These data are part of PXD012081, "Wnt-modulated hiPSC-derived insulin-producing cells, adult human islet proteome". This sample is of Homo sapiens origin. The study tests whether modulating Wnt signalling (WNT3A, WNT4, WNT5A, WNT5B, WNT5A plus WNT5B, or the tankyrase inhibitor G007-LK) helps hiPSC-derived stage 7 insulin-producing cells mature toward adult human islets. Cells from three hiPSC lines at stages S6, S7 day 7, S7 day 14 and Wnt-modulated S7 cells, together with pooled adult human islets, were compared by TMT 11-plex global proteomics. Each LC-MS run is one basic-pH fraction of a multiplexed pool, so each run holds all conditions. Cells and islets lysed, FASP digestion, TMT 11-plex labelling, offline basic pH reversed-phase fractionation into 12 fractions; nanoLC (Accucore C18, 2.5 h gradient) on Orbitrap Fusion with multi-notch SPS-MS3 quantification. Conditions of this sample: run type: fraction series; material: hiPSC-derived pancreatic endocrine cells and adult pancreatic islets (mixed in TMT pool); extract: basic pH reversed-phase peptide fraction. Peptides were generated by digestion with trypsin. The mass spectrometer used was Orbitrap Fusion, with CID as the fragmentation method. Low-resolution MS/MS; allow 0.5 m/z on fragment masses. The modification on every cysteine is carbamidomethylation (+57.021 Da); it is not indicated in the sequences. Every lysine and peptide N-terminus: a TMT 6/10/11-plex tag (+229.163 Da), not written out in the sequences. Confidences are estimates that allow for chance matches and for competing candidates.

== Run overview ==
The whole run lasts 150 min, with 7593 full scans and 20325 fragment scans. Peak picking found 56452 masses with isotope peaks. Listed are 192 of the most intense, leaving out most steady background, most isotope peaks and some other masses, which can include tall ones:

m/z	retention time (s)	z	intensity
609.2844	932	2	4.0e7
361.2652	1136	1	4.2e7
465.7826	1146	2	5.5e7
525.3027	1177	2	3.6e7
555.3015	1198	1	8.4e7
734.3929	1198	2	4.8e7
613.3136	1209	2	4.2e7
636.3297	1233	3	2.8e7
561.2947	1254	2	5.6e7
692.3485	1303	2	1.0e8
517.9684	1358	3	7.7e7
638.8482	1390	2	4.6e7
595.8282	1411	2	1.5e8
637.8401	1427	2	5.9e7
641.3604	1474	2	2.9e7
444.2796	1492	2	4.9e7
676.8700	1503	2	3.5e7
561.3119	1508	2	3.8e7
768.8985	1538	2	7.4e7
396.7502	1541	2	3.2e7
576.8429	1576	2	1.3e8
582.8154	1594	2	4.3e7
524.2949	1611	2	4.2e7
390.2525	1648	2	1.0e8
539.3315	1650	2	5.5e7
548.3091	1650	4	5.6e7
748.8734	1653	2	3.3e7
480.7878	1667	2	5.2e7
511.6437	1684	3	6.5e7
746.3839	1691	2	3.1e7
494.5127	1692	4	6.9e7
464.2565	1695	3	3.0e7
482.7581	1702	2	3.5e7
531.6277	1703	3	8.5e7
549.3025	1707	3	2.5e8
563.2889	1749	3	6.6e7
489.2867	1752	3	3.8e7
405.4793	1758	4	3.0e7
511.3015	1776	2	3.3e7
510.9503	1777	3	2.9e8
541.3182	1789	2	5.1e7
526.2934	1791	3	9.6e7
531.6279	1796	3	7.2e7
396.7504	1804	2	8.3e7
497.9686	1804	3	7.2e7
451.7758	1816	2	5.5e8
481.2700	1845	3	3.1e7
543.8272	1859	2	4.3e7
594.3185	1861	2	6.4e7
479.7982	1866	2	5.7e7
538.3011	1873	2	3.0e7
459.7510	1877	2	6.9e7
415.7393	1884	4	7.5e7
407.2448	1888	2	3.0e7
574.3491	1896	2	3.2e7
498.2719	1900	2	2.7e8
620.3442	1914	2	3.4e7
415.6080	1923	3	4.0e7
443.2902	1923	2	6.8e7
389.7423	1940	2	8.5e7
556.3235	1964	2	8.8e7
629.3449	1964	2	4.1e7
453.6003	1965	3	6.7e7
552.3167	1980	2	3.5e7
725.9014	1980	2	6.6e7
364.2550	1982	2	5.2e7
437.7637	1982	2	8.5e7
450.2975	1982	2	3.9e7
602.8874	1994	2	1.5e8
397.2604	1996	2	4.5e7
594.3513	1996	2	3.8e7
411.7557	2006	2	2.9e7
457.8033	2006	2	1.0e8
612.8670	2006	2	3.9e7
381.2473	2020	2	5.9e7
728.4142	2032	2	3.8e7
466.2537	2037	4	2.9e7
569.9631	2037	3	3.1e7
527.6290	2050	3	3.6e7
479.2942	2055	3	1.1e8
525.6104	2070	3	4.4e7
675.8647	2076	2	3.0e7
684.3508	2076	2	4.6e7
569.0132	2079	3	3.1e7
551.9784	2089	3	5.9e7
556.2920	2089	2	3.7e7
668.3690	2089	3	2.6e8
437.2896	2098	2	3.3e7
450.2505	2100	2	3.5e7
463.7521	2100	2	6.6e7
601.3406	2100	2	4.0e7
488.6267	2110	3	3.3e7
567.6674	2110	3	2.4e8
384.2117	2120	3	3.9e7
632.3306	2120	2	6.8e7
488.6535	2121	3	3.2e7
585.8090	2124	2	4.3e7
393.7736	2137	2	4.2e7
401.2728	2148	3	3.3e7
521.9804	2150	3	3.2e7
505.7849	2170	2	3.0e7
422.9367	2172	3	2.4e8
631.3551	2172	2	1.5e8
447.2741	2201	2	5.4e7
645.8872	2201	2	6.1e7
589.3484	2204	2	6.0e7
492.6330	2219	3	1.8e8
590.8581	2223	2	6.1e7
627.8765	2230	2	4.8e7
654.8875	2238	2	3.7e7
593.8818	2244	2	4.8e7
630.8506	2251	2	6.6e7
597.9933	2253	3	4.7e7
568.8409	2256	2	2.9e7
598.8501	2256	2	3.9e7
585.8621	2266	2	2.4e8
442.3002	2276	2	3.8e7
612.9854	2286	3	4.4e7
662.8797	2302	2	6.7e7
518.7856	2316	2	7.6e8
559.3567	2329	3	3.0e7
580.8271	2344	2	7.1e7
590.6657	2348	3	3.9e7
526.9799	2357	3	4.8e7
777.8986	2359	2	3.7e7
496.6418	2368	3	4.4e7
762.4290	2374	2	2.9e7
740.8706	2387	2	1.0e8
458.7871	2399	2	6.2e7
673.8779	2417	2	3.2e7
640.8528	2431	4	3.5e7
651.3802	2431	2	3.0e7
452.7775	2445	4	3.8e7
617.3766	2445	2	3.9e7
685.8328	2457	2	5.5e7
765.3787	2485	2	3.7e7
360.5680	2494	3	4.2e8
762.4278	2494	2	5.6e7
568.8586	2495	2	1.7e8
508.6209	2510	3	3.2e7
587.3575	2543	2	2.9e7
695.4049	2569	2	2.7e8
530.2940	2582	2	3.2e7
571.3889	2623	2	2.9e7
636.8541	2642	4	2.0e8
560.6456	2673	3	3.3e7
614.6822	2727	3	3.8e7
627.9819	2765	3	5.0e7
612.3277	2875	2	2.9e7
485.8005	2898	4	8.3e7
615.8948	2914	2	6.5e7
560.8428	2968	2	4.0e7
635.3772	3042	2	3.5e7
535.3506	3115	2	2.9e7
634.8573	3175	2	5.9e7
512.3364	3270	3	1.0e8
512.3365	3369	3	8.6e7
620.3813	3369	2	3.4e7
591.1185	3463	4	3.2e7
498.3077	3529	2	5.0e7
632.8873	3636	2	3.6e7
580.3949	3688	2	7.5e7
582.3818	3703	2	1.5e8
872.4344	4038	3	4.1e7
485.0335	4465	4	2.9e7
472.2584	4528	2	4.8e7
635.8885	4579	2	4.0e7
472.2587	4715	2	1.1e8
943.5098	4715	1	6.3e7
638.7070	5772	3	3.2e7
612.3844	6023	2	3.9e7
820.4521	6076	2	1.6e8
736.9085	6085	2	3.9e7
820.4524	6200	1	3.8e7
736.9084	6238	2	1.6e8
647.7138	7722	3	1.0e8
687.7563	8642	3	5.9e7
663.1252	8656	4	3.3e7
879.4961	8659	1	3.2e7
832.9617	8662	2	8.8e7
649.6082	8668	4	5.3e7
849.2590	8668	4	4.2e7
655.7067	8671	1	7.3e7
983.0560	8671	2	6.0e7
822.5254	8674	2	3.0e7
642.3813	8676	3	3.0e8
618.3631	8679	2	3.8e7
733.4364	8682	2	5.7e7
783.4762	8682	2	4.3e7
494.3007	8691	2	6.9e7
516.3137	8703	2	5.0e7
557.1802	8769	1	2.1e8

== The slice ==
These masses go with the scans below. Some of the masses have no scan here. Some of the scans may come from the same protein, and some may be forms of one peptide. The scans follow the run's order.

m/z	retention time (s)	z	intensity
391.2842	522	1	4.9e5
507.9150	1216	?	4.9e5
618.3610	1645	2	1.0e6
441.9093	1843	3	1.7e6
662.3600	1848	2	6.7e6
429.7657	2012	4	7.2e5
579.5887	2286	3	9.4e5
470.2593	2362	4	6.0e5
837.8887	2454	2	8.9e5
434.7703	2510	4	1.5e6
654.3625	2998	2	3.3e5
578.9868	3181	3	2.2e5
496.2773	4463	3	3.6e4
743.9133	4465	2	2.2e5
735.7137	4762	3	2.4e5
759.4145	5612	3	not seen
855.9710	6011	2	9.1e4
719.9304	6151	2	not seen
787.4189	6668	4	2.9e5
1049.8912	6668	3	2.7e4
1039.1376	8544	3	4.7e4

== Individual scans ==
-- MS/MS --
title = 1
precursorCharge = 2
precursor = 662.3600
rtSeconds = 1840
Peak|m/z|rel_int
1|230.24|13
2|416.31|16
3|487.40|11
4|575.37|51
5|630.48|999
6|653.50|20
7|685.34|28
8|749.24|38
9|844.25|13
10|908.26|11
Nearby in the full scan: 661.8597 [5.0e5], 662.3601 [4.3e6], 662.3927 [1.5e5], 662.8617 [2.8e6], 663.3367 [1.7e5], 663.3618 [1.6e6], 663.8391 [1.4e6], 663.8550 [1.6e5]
Fragment matches: 575.37: y_3 +QAK | 416.31: b_1 +W | 749.24: b_4 +AM[Oxidation]D
Call: WAM[Oxidation]DQAK (fairly high)

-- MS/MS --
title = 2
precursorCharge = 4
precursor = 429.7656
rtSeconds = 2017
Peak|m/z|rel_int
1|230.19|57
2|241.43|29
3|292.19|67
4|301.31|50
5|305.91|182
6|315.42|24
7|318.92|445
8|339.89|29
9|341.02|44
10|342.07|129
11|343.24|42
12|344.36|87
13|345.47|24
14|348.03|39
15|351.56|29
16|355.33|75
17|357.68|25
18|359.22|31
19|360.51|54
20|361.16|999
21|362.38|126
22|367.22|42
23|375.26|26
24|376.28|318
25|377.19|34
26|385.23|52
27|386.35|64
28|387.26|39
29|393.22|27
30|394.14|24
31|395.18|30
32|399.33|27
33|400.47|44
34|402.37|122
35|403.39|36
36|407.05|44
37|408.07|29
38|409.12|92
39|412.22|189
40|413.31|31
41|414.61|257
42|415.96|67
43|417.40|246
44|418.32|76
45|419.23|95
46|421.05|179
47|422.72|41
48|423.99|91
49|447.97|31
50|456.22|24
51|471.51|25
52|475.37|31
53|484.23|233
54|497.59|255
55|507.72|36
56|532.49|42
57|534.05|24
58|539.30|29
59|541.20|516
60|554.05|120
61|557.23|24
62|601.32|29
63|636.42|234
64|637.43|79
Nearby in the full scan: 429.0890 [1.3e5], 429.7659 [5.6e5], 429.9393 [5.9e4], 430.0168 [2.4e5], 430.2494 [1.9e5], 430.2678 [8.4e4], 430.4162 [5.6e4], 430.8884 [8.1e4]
Fragment matches: 376.28: y_1 +K | 539.30: y_2 +Y | 636.42: y_3 +P | 318.92: y_3^2+ | 497.59: y_4^2+ +K | 554.05: y_5^2+ +L | 367.22: b_1 +H | 305.91: b_3^2+ +NE | 541.20: b_5^2+ +LK | 361.16: b_5^3+ | 377.19: y_1 iso1 | 637.43: y_3 iso1
Call: HNELKPYK (high)

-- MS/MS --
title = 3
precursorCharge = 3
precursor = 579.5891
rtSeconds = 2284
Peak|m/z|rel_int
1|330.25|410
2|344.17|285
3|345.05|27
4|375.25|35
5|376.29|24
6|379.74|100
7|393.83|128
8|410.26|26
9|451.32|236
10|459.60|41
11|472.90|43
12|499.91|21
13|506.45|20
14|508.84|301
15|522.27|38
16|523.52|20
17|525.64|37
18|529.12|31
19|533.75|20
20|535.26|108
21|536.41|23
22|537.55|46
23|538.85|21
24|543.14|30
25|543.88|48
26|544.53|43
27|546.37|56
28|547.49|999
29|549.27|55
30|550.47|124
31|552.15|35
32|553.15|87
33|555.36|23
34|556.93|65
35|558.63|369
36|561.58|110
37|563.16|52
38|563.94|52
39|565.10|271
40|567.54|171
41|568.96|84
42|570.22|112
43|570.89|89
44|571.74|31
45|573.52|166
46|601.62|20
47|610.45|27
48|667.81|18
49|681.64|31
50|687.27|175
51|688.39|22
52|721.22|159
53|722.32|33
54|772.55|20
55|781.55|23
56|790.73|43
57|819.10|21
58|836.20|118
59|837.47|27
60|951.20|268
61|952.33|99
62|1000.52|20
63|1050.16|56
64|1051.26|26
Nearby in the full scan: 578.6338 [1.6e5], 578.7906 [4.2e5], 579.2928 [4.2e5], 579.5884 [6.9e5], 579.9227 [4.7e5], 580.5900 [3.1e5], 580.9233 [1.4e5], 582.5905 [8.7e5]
Fragment matches: 375.25: y_3 +LSR | 535.26: y_4 +C | 721.22: y_5 +W | 836.20: y_6 +D | 951.20: y_7 +D | 525.64: y_8^2+ +V | 687.27: b_3 +CCH | 344.17: b_3^2+ | 393.83: b_4^2+ +V | 451.32: b_5^2+ +D | 508.84: b_6^2+ +D | 522.27: a_2 | 573.52: parent-18^3+ | 536.41: y_4 iso1 | 688.39: b_3 iso1 | 722.32: y_5 iso1 | 952.33: y_7 iso1
Call: CCHVDDWCLSR (high)

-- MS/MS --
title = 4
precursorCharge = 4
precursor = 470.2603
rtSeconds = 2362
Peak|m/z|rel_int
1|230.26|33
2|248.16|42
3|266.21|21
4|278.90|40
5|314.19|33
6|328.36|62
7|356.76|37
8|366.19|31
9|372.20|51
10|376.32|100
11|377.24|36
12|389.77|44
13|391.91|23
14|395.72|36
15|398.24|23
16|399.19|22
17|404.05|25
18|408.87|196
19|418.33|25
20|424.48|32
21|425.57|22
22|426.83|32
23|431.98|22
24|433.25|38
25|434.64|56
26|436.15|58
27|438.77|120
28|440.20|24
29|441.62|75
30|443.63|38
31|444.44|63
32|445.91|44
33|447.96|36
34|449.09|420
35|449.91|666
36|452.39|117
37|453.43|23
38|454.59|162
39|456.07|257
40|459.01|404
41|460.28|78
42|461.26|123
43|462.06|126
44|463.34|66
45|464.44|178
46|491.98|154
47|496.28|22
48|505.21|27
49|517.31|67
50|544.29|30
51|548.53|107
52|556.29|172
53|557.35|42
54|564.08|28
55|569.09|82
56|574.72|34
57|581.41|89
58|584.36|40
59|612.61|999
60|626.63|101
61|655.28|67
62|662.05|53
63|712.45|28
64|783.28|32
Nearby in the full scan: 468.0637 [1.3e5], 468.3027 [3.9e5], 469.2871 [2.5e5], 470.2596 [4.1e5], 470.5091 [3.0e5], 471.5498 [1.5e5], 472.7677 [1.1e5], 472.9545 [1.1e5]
Fragment matches: 491.98: y_8^2+ | 548.53: y_9^2+ +I | 612.61: y_11^2+ +GA | 408.87: y_11^3+ | 459.01: b_2 +ND | 556.29: b_3 +P | 655.28: b_4 +V | 712.45: b_5 +G | 449.09: b_7^2+ +AI | 557.35: b_3 iso1
Call: NDPVGAIHNAESLRR (high)

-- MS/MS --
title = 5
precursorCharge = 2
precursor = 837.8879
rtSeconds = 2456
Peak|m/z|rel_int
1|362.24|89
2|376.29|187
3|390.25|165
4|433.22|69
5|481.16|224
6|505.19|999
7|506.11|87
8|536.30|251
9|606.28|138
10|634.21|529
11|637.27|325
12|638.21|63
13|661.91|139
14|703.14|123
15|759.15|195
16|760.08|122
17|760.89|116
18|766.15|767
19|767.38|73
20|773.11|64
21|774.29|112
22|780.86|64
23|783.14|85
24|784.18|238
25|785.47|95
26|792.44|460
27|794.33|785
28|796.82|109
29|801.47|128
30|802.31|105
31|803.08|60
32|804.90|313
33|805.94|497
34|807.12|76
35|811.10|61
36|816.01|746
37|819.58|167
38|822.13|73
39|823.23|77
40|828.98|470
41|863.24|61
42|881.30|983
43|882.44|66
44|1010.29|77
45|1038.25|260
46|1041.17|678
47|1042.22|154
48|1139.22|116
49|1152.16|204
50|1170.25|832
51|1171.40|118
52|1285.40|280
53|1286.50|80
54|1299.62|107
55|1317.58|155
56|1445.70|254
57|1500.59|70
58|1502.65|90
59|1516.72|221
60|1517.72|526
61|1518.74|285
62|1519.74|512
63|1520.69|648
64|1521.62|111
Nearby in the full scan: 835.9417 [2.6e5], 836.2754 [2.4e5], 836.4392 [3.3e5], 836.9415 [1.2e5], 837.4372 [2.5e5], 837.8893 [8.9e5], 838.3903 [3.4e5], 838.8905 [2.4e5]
Fragment matches: 376.29: y_1 +K | 536.30: y_2 +C | 637.27: y_3 +T | 784.18: y_4 +F | 881.30: y_5 +P | 1041.17: y_6 +C | 1170.25: y_7 +E | 1285.40: y_8 +D | 390.25: b_1 +C | 505.19: b_2 +D | 634.21: b_3 +E | 794.33: b_4 +C | 1038.25: b_6 +PF | 1139.22: b_7 +T | 362.24: a_1 | 606.28: a_3 | 1010.29: a_6 | 828.98: parent-18^2+ | 506.11: b_2 iso1 | 638.21: y_3 iso1 | 882.44: y_5 iso1 | 1042.22: y_6 iso1 | 1171.40: y_7 iso1 | 1286.50: y_8 iso1
Call: CDECPFTCK (high)

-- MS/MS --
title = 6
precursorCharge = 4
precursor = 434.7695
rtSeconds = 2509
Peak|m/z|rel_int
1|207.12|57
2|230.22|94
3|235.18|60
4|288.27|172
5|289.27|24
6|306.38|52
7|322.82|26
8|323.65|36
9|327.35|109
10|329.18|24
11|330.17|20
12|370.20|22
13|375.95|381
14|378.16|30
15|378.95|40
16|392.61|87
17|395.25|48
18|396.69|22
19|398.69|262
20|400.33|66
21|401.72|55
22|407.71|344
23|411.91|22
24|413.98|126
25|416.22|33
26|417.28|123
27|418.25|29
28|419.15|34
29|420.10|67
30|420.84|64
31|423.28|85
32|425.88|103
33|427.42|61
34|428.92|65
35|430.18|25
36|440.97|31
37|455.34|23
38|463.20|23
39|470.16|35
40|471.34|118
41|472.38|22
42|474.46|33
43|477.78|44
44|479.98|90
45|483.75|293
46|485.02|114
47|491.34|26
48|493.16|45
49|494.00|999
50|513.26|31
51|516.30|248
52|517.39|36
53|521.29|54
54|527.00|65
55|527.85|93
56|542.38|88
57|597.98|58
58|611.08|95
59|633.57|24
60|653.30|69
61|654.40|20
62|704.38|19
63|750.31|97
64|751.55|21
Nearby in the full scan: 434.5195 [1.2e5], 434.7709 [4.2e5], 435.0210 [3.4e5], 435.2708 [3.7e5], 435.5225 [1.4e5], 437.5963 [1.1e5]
Fragment matches: 288.27: y_2 +IR | 417.28: y_3 +E | 516.30: y_4 +V | 653.30: y_5 +H | 327.35: y_5^2+ | 750.31: y_6 +P | 375.95: y_6^2+ | 597.98: y_8^2+ +SK | 329.18: b_1 +V | 400.33: b_2 +A | 471.34: b_3 +A | 494.00: b_6^2+ +ASK | 611.08: b_8^2+ +PH | 407.71: b_8^3+ | 483.75: b_10^3+ +VE | 485.02: b_6-18^2+ | 542.38: b_4 or b_7^2+ | 418.25: y_3 iso1 | 472.38: b_3 iso1 | 517.39: y_4 iso1 | 654.40: y_5 iso1
Call: VAAASKPHVEIR (high)

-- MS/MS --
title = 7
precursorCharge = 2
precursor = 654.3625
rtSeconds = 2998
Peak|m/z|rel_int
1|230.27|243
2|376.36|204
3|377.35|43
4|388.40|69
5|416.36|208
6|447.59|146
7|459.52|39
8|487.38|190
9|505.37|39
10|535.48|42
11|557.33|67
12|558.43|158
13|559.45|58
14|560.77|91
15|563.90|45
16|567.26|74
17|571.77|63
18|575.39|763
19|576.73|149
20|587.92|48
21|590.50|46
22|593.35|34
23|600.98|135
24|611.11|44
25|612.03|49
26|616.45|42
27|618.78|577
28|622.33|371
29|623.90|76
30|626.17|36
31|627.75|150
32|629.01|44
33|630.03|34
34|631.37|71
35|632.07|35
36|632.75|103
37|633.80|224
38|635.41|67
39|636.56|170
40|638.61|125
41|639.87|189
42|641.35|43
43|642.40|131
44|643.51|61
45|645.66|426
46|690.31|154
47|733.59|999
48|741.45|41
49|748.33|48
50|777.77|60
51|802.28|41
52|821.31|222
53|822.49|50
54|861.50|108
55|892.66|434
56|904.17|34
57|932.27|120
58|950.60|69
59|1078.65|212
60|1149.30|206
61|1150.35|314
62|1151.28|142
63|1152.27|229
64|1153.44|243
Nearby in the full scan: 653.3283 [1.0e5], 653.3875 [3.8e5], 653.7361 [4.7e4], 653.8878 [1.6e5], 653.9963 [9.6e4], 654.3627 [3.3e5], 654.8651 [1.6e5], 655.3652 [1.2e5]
Relative to scan 1, this peptide measures about 16.00 Da lighter. Recurring here: that scan's b_1 and y_3. Shifted by that mass: that scan's b_4 to 733.59.
Fragment matches: 376.36: y_1 +K | 447.59: y_2 +A | 575.39: y_3 +Q | 690.31: y_4 +D | 821.31: y_5 +M | 892.66: y_6 +A | 416.36: b_1 +W | 487.38: b_2 +A | 733.59: b_4 +MD | 861.50: b_5 +Q | 558.43: y_3-17 | 388.40: a_1 | 459.52: a_2 | 590.50: a_3 | 645.66: parent-18^2+ | 377.35: y_1 iso1 | 559.45: y_3-17 iso1 | 822.49: y_5 iso1
Call: WAMDQAK (high)

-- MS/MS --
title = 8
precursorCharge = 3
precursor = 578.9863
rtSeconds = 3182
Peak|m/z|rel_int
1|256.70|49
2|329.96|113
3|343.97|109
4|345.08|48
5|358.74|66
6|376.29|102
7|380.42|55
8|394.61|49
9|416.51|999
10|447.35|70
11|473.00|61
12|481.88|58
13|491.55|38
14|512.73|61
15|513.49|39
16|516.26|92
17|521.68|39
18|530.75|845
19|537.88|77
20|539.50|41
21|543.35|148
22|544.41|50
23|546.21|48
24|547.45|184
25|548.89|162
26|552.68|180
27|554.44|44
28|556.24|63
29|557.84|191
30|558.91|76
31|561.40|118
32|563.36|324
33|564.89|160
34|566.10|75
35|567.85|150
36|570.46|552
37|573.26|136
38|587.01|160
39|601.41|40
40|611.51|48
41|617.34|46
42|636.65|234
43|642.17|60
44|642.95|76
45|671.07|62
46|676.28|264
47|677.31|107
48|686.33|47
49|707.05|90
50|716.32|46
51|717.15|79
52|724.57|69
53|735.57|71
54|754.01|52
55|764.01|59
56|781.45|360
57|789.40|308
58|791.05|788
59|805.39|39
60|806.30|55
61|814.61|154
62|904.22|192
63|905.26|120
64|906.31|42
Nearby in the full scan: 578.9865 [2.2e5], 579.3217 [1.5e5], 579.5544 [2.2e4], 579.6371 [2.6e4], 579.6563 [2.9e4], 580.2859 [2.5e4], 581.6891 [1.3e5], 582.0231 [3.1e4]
Fragment matches: 563.36: y_4 | 676.28: y_5 +I | 791.05: y_6 +D | 904.22: y_7 +L | 416.51: b_3^2+ +KED | 530.75: b_5^2+ +LD | 636.65: b_7^2+ +IV | 587.01: b_6^2+ or b_1 | 677.31: y_5 iso1 | 905.26: y_7 iso1
Call: KEDLDIVCER (high)

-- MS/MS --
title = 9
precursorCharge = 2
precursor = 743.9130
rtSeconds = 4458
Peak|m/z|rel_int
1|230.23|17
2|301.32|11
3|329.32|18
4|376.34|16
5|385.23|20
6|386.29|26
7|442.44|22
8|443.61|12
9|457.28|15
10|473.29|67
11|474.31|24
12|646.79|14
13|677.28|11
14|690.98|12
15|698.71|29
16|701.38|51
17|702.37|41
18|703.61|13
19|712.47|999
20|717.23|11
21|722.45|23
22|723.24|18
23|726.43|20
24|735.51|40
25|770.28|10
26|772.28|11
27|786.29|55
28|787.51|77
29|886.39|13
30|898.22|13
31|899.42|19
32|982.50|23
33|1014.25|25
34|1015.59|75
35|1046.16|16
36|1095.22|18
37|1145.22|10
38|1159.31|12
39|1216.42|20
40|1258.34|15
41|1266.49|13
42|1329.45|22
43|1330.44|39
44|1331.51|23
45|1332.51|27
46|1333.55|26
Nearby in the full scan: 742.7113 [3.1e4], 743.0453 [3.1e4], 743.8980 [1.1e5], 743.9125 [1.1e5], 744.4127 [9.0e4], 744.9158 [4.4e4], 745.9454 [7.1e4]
Fragment matches: 442.44: b_2 +VL
Call: VLM[Oxidation]GACFSK (fairly high)

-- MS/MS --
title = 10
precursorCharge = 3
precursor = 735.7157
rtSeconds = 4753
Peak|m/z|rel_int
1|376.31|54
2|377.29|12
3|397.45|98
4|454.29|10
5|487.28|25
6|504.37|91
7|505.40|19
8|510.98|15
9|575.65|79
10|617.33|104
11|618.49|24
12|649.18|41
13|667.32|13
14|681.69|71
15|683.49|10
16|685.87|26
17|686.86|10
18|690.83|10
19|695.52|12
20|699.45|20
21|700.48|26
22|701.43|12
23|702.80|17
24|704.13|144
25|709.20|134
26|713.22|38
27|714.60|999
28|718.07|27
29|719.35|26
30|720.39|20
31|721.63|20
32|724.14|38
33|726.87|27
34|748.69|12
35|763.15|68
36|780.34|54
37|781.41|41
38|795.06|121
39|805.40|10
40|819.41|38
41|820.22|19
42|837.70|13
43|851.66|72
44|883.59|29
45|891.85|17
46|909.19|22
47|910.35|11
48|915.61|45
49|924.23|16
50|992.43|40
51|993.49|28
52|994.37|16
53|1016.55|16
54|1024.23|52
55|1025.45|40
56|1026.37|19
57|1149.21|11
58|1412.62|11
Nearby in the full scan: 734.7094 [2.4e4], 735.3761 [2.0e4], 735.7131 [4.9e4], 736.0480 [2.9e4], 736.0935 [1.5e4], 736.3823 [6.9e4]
Fragment matches: 376.31: y_1 +K | 504.37: y_2 +Q | 617.33: y_3 +L | 780.34: y_4 +Y | 397.45: b_4^2+ | 713.22: b_9^2+ | 795.06: b_10^2+ +Y | 851.66: b_11^2+ +L | 704.13: b_9-18^2+ | 377.29: y_1 iso1 | 505.40: y_2 iso1 | 618.49: y_3 iso1
Call: ERYDNLEM[Oxidation]EYLQK (high)

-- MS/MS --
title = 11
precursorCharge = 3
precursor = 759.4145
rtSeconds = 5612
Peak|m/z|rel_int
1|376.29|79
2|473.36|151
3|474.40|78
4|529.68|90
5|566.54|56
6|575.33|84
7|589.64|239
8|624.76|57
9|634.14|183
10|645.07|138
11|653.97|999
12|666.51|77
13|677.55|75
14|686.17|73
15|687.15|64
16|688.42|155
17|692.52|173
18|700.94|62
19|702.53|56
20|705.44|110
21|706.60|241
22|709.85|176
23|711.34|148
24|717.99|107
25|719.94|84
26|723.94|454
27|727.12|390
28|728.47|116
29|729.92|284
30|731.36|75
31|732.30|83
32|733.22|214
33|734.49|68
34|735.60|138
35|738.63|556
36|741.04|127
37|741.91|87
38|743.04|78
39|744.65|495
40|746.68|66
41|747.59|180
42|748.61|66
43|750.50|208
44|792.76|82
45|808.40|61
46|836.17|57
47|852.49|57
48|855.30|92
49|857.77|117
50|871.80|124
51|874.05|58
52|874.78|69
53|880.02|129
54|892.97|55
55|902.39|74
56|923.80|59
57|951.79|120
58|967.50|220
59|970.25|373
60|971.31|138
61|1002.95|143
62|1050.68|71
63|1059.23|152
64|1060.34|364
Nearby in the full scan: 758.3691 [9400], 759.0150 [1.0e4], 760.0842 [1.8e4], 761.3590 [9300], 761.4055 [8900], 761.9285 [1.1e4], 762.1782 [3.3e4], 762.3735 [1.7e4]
Fragment matches: 589.64: y_9^2+ | 653.97: y_10^2+ +E | 711.34: y_11^2+ +N[Deamidated] | 967.50: y_15^2+ | 692.52: b_4 | 855.30: b_5 +Y | 1002.95: b_14^2+
Call: ISVYYN[Deamidated]EATGGKYVPR (high)

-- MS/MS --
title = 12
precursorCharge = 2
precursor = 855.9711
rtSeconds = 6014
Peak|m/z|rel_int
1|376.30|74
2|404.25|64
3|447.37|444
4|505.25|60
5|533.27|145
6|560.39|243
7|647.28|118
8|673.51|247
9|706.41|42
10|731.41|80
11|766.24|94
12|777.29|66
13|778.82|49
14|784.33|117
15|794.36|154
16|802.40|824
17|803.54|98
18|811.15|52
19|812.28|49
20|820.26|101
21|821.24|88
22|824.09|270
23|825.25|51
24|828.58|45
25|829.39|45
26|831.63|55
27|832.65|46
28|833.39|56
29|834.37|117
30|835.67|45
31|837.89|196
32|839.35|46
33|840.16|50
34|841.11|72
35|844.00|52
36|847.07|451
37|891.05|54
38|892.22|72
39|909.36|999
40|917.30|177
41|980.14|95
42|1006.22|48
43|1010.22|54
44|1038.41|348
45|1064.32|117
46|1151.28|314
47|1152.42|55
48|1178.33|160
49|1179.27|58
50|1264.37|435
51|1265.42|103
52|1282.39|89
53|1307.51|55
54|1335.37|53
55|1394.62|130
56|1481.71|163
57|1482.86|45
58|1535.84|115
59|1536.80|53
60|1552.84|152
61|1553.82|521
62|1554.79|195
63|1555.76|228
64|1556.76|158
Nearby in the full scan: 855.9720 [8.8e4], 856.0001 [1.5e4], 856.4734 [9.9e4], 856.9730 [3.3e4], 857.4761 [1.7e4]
Fragment matches: 447.37: y_2 +KA | 560.39: y_3 +L | 673.51: y_4 +L | 802.40: y_5 +E | 917.30: y_6 +D | 1064.32: y_7 +F | 1307.51: y_9 +EN | 1394.62: y_10 +S | 404.25: b_2 +SS | 533.27: b_3 +E | 647.28: b_4 +N | 794.36: b_5 +F | 909.36: b_6 +D | 1038.41: b_7 +E | 1151.28: b_8 +L | 1264.37: b_9 +L | 784.33: y_5-18 | 777.29: b_5-17 | 892.22: b_6-17 | 376.30: a_2 | 505.25: a_3 | 847.07: parent-18^2+ | 803.54: y_5 iso1 | 1152.42: b_8 iso1 | 1265.42: b_9 iso1
Call: SSENFDELLKA (high)

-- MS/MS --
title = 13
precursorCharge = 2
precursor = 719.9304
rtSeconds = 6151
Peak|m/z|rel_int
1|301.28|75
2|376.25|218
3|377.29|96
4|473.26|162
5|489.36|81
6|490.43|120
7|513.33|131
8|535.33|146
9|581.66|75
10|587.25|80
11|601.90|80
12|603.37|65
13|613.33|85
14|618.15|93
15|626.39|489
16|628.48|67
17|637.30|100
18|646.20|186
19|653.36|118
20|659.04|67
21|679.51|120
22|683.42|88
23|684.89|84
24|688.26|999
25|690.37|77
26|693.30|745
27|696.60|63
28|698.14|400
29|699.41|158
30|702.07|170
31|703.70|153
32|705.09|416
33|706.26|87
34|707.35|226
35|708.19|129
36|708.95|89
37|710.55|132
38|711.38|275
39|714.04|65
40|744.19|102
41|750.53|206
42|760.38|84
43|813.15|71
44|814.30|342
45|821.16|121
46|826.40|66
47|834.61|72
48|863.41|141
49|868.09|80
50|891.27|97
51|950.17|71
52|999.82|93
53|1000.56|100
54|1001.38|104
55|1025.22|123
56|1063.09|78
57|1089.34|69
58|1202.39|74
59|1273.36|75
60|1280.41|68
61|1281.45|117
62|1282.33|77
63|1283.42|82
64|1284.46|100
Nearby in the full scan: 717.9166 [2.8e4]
Fragment matches: 376.25: y_1 +K | 679.51: y_4 +MAT | 826.40: y_5 +F | 513.33: y_7^2+ +AQ | 301.28: b_1 +A | 613.33: b_4 +IAQ | 760.38: b_5 +F
Call: AIAQFMATK (fairly high)

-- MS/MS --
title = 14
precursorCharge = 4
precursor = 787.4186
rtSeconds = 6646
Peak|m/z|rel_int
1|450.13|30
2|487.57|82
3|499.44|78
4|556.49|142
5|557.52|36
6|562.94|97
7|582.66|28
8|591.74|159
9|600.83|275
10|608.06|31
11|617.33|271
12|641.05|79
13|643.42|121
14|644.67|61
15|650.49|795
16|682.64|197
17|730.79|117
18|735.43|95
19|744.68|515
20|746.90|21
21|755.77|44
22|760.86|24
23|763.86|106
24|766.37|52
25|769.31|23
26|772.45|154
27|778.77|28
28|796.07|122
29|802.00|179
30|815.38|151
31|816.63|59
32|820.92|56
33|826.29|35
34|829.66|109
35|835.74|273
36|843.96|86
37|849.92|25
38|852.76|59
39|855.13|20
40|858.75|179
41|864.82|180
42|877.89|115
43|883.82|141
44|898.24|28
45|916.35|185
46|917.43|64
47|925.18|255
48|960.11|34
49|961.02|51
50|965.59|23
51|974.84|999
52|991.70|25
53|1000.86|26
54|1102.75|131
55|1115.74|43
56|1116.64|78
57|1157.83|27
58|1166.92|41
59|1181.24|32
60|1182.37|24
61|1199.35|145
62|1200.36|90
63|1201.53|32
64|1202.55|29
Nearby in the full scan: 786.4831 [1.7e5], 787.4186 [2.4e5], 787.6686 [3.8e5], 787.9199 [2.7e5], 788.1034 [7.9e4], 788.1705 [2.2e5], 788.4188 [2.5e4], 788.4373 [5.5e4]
Fragment matches: 499.44: y_5 | 556.49: y_6 +G | 643.42: y_7 +S | 815.38: y_9 +AT | 1102.75: y_11 +WT | 796.07: y_15^2+ | 730.79: b_8^2+ | 925.18: b_11^2+ +PEY | 974.84: b_12^2+ +V | 682.64: b_13^3+ +P | 1166.92: b_15^2+ +WT | 802.00: b_16^3+ +A | 864.82: b_18^3+ +TS | 883.82: b_19^3+ +G | 487.57: b_6^2+ or a_2 | 744.68: y_8 or b_14^3+ | 557.52: y_6 iso1
Call: REESLEKEPEYVPWTATSGPGGIR (high)

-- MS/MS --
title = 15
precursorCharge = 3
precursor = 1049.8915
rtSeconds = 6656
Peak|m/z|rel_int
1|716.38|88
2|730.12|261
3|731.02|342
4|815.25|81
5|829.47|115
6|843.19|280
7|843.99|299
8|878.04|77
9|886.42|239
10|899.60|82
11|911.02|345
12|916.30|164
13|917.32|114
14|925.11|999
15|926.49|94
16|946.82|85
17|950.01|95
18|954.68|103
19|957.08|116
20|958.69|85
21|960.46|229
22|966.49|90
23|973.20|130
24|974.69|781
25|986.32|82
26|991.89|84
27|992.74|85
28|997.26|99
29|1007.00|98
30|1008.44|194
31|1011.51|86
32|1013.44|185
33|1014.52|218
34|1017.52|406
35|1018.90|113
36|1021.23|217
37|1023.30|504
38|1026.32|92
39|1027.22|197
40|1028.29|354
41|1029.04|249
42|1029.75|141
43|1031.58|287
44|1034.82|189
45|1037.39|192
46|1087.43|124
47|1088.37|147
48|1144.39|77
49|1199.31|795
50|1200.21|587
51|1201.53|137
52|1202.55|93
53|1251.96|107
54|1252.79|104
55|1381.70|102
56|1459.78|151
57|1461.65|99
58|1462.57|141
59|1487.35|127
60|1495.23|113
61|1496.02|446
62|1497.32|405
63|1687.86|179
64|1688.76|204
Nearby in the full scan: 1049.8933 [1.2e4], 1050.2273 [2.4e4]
Fragment matches: 815.25: y_9 | 916.30: y_10 +T | 1199.31: y_12 +PW | 1461.65: y_14 +YV | 1087.43: y_18^2+ | 1251.96: y_21^2+ +SLE | 878.04: y_22^3+ +E | 973.20: b_6 | 730.12: b_8^2+ +KE | 843.19: b_10^2+ +PE | 925.11: b_11^2+ +Y | 974.69: b_12^2+ +V | 1023.30: b_13^2+ +P | 731.02: b_4 or y_14^2+ | 917.32: y_10 iso1 | 1200.21: y_12 iso1
Call: REESLEKEPEYVPWTATSGPGGIR via the M+1 peak (high)

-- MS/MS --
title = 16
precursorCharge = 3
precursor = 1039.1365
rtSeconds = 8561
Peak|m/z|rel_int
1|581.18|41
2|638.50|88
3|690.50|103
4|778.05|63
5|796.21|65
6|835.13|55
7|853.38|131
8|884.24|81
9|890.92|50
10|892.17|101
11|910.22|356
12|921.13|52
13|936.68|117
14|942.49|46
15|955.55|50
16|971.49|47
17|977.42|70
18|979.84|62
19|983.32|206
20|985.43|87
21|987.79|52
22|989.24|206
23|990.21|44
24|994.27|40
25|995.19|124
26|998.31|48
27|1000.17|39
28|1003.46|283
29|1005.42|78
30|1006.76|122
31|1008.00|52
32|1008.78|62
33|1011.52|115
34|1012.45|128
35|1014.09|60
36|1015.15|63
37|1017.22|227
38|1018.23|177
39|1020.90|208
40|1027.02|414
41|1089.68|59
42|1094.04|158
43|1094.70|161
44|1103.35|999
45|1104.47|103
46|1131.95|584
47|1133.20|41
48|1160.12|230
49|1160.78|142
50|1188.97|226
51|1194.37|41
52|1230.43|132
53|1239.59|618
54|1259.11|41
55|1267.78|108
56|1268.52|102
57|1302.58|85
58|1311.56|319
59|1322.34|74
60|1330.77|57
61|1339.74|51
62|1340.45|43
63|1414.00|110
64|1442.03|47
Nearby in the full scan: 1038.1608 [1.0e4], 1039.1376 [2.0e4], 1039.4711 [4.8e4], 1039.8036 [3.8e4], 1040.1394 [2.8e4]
Fragment matches: 581.18: y_6 | 638.50: y_7 +G | 796.21: y_9 +GT | 853.38: y_10 +G | 910.22: y_11 +G | 1194.37: b_8 | 690.50: b_10^2+ +QG | 1003.46: b_15^2+ | 1103.35: b_17^2+ +SL | 1131.95: b_18^2+ +G | 1160.78: b_19^2+ +G | 1188.97: b_20^2+ +G | 1239.59: b_21^2+ +T | 1268.52: b_22^2+ +G | 1311.56: b_23^2+ +S | 1414.00: b_25^2+ +GM[Oxidation] | 1005.42: y_12-18 | 1094.70: b_17-18^2+ | 1302.58: b_23-18^2+
Call: EAESCDCLQGFQLTHSLGGGTGSGM[Oxidation]GTL (high)

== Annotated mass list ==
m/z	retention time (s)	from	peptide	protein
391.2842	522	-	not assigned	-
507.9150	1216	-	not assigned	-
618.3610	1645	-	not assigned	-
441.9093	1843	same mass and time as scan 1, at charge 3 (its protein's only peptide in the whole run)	WAM[Oxidation]DQAK	HS2ST1 (rests on one peptide)
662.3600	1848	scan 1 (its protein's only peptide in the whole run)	WAM[Oxidation]DQAK	HS2ST1 (rests on one peptide)
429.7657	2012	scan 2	HNELKPYK	ZNF462
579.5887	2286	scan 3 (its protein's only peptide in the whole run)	CCHVDDWCLSR	DMAC2 (rests on one peptide)
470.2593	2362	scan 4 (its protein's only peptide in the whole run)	NDPVGAIHNAESLRR	BCS1L (rests on one peptide)
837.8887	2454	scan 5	CDECPFTCK	ZNF462
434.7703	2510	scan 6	VAAASKPHVEIR	CRABP1
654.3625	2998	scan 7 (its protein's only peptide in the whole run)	WAMDQAK	HS2ST1 (rests on one peptide)
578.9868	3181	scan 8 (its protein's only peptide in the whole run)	KEDLDIVCER	MLH1 (rests on one peptide)
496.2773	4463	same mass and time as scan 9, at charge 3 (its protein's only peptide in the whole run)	VLM[Oxidation]GACFSK	MAP4K5 (rests on one peptide)
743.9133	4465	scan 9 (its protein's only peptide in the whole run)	VLM[Oxidation]GACFSK	MAP4K5 (rests on one peptide)
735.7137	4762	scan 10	ERYDNLEM[Oxidation]EYLQK	NUP133
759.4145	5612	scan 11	ISVYYN[Deamidated]EATGGKYVPR	TUBB
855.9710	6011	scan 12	SSENFDELLKA	CRABP1
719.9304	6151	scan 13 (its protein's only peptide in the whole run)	AIAQFMATK	CLUAP1 (rests on one peptide)
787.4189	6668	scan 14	REESLEKEPEYVPWTATSGPGGIR	NUP133
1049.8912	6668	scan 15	REESLEKEPEYVPWTATSGPGGIR via the M+1 peak	NUP133
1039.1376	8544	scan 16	EAESCDCLQGFQLTHSLGGGTGSGM[Oxidation]GTL	TUBB (or a close relative)

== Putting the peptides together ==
- Scans 2 and 5: 2 peptides of Zinc finger protein 462 (ZNF462, Q96JM2). These scans cover residues 472-480 and 2322-2329 of its 2506 residues.
- Scans 6 and 12: 2 peptides of Cellular retinoic acid-binding protein 1 (CRABP1, P29762). These scans cover residues 12-22 and 34-45 of its 137 residues.
- Scans 10, 14 and 15: 2 peptides of Nuclear pore complex protein Nup133 (NUP133, Q8WUM0). These scans cover residues 752-775 and 830-842 of its 1156 residues.
- Scans 11 and 16: 2 peptides of Tubulin beta chain (TUBB, P07437). These scans cover residues 47-62 and 123-150 of its 444 residues. 1 of the peptides could also come from a close relative.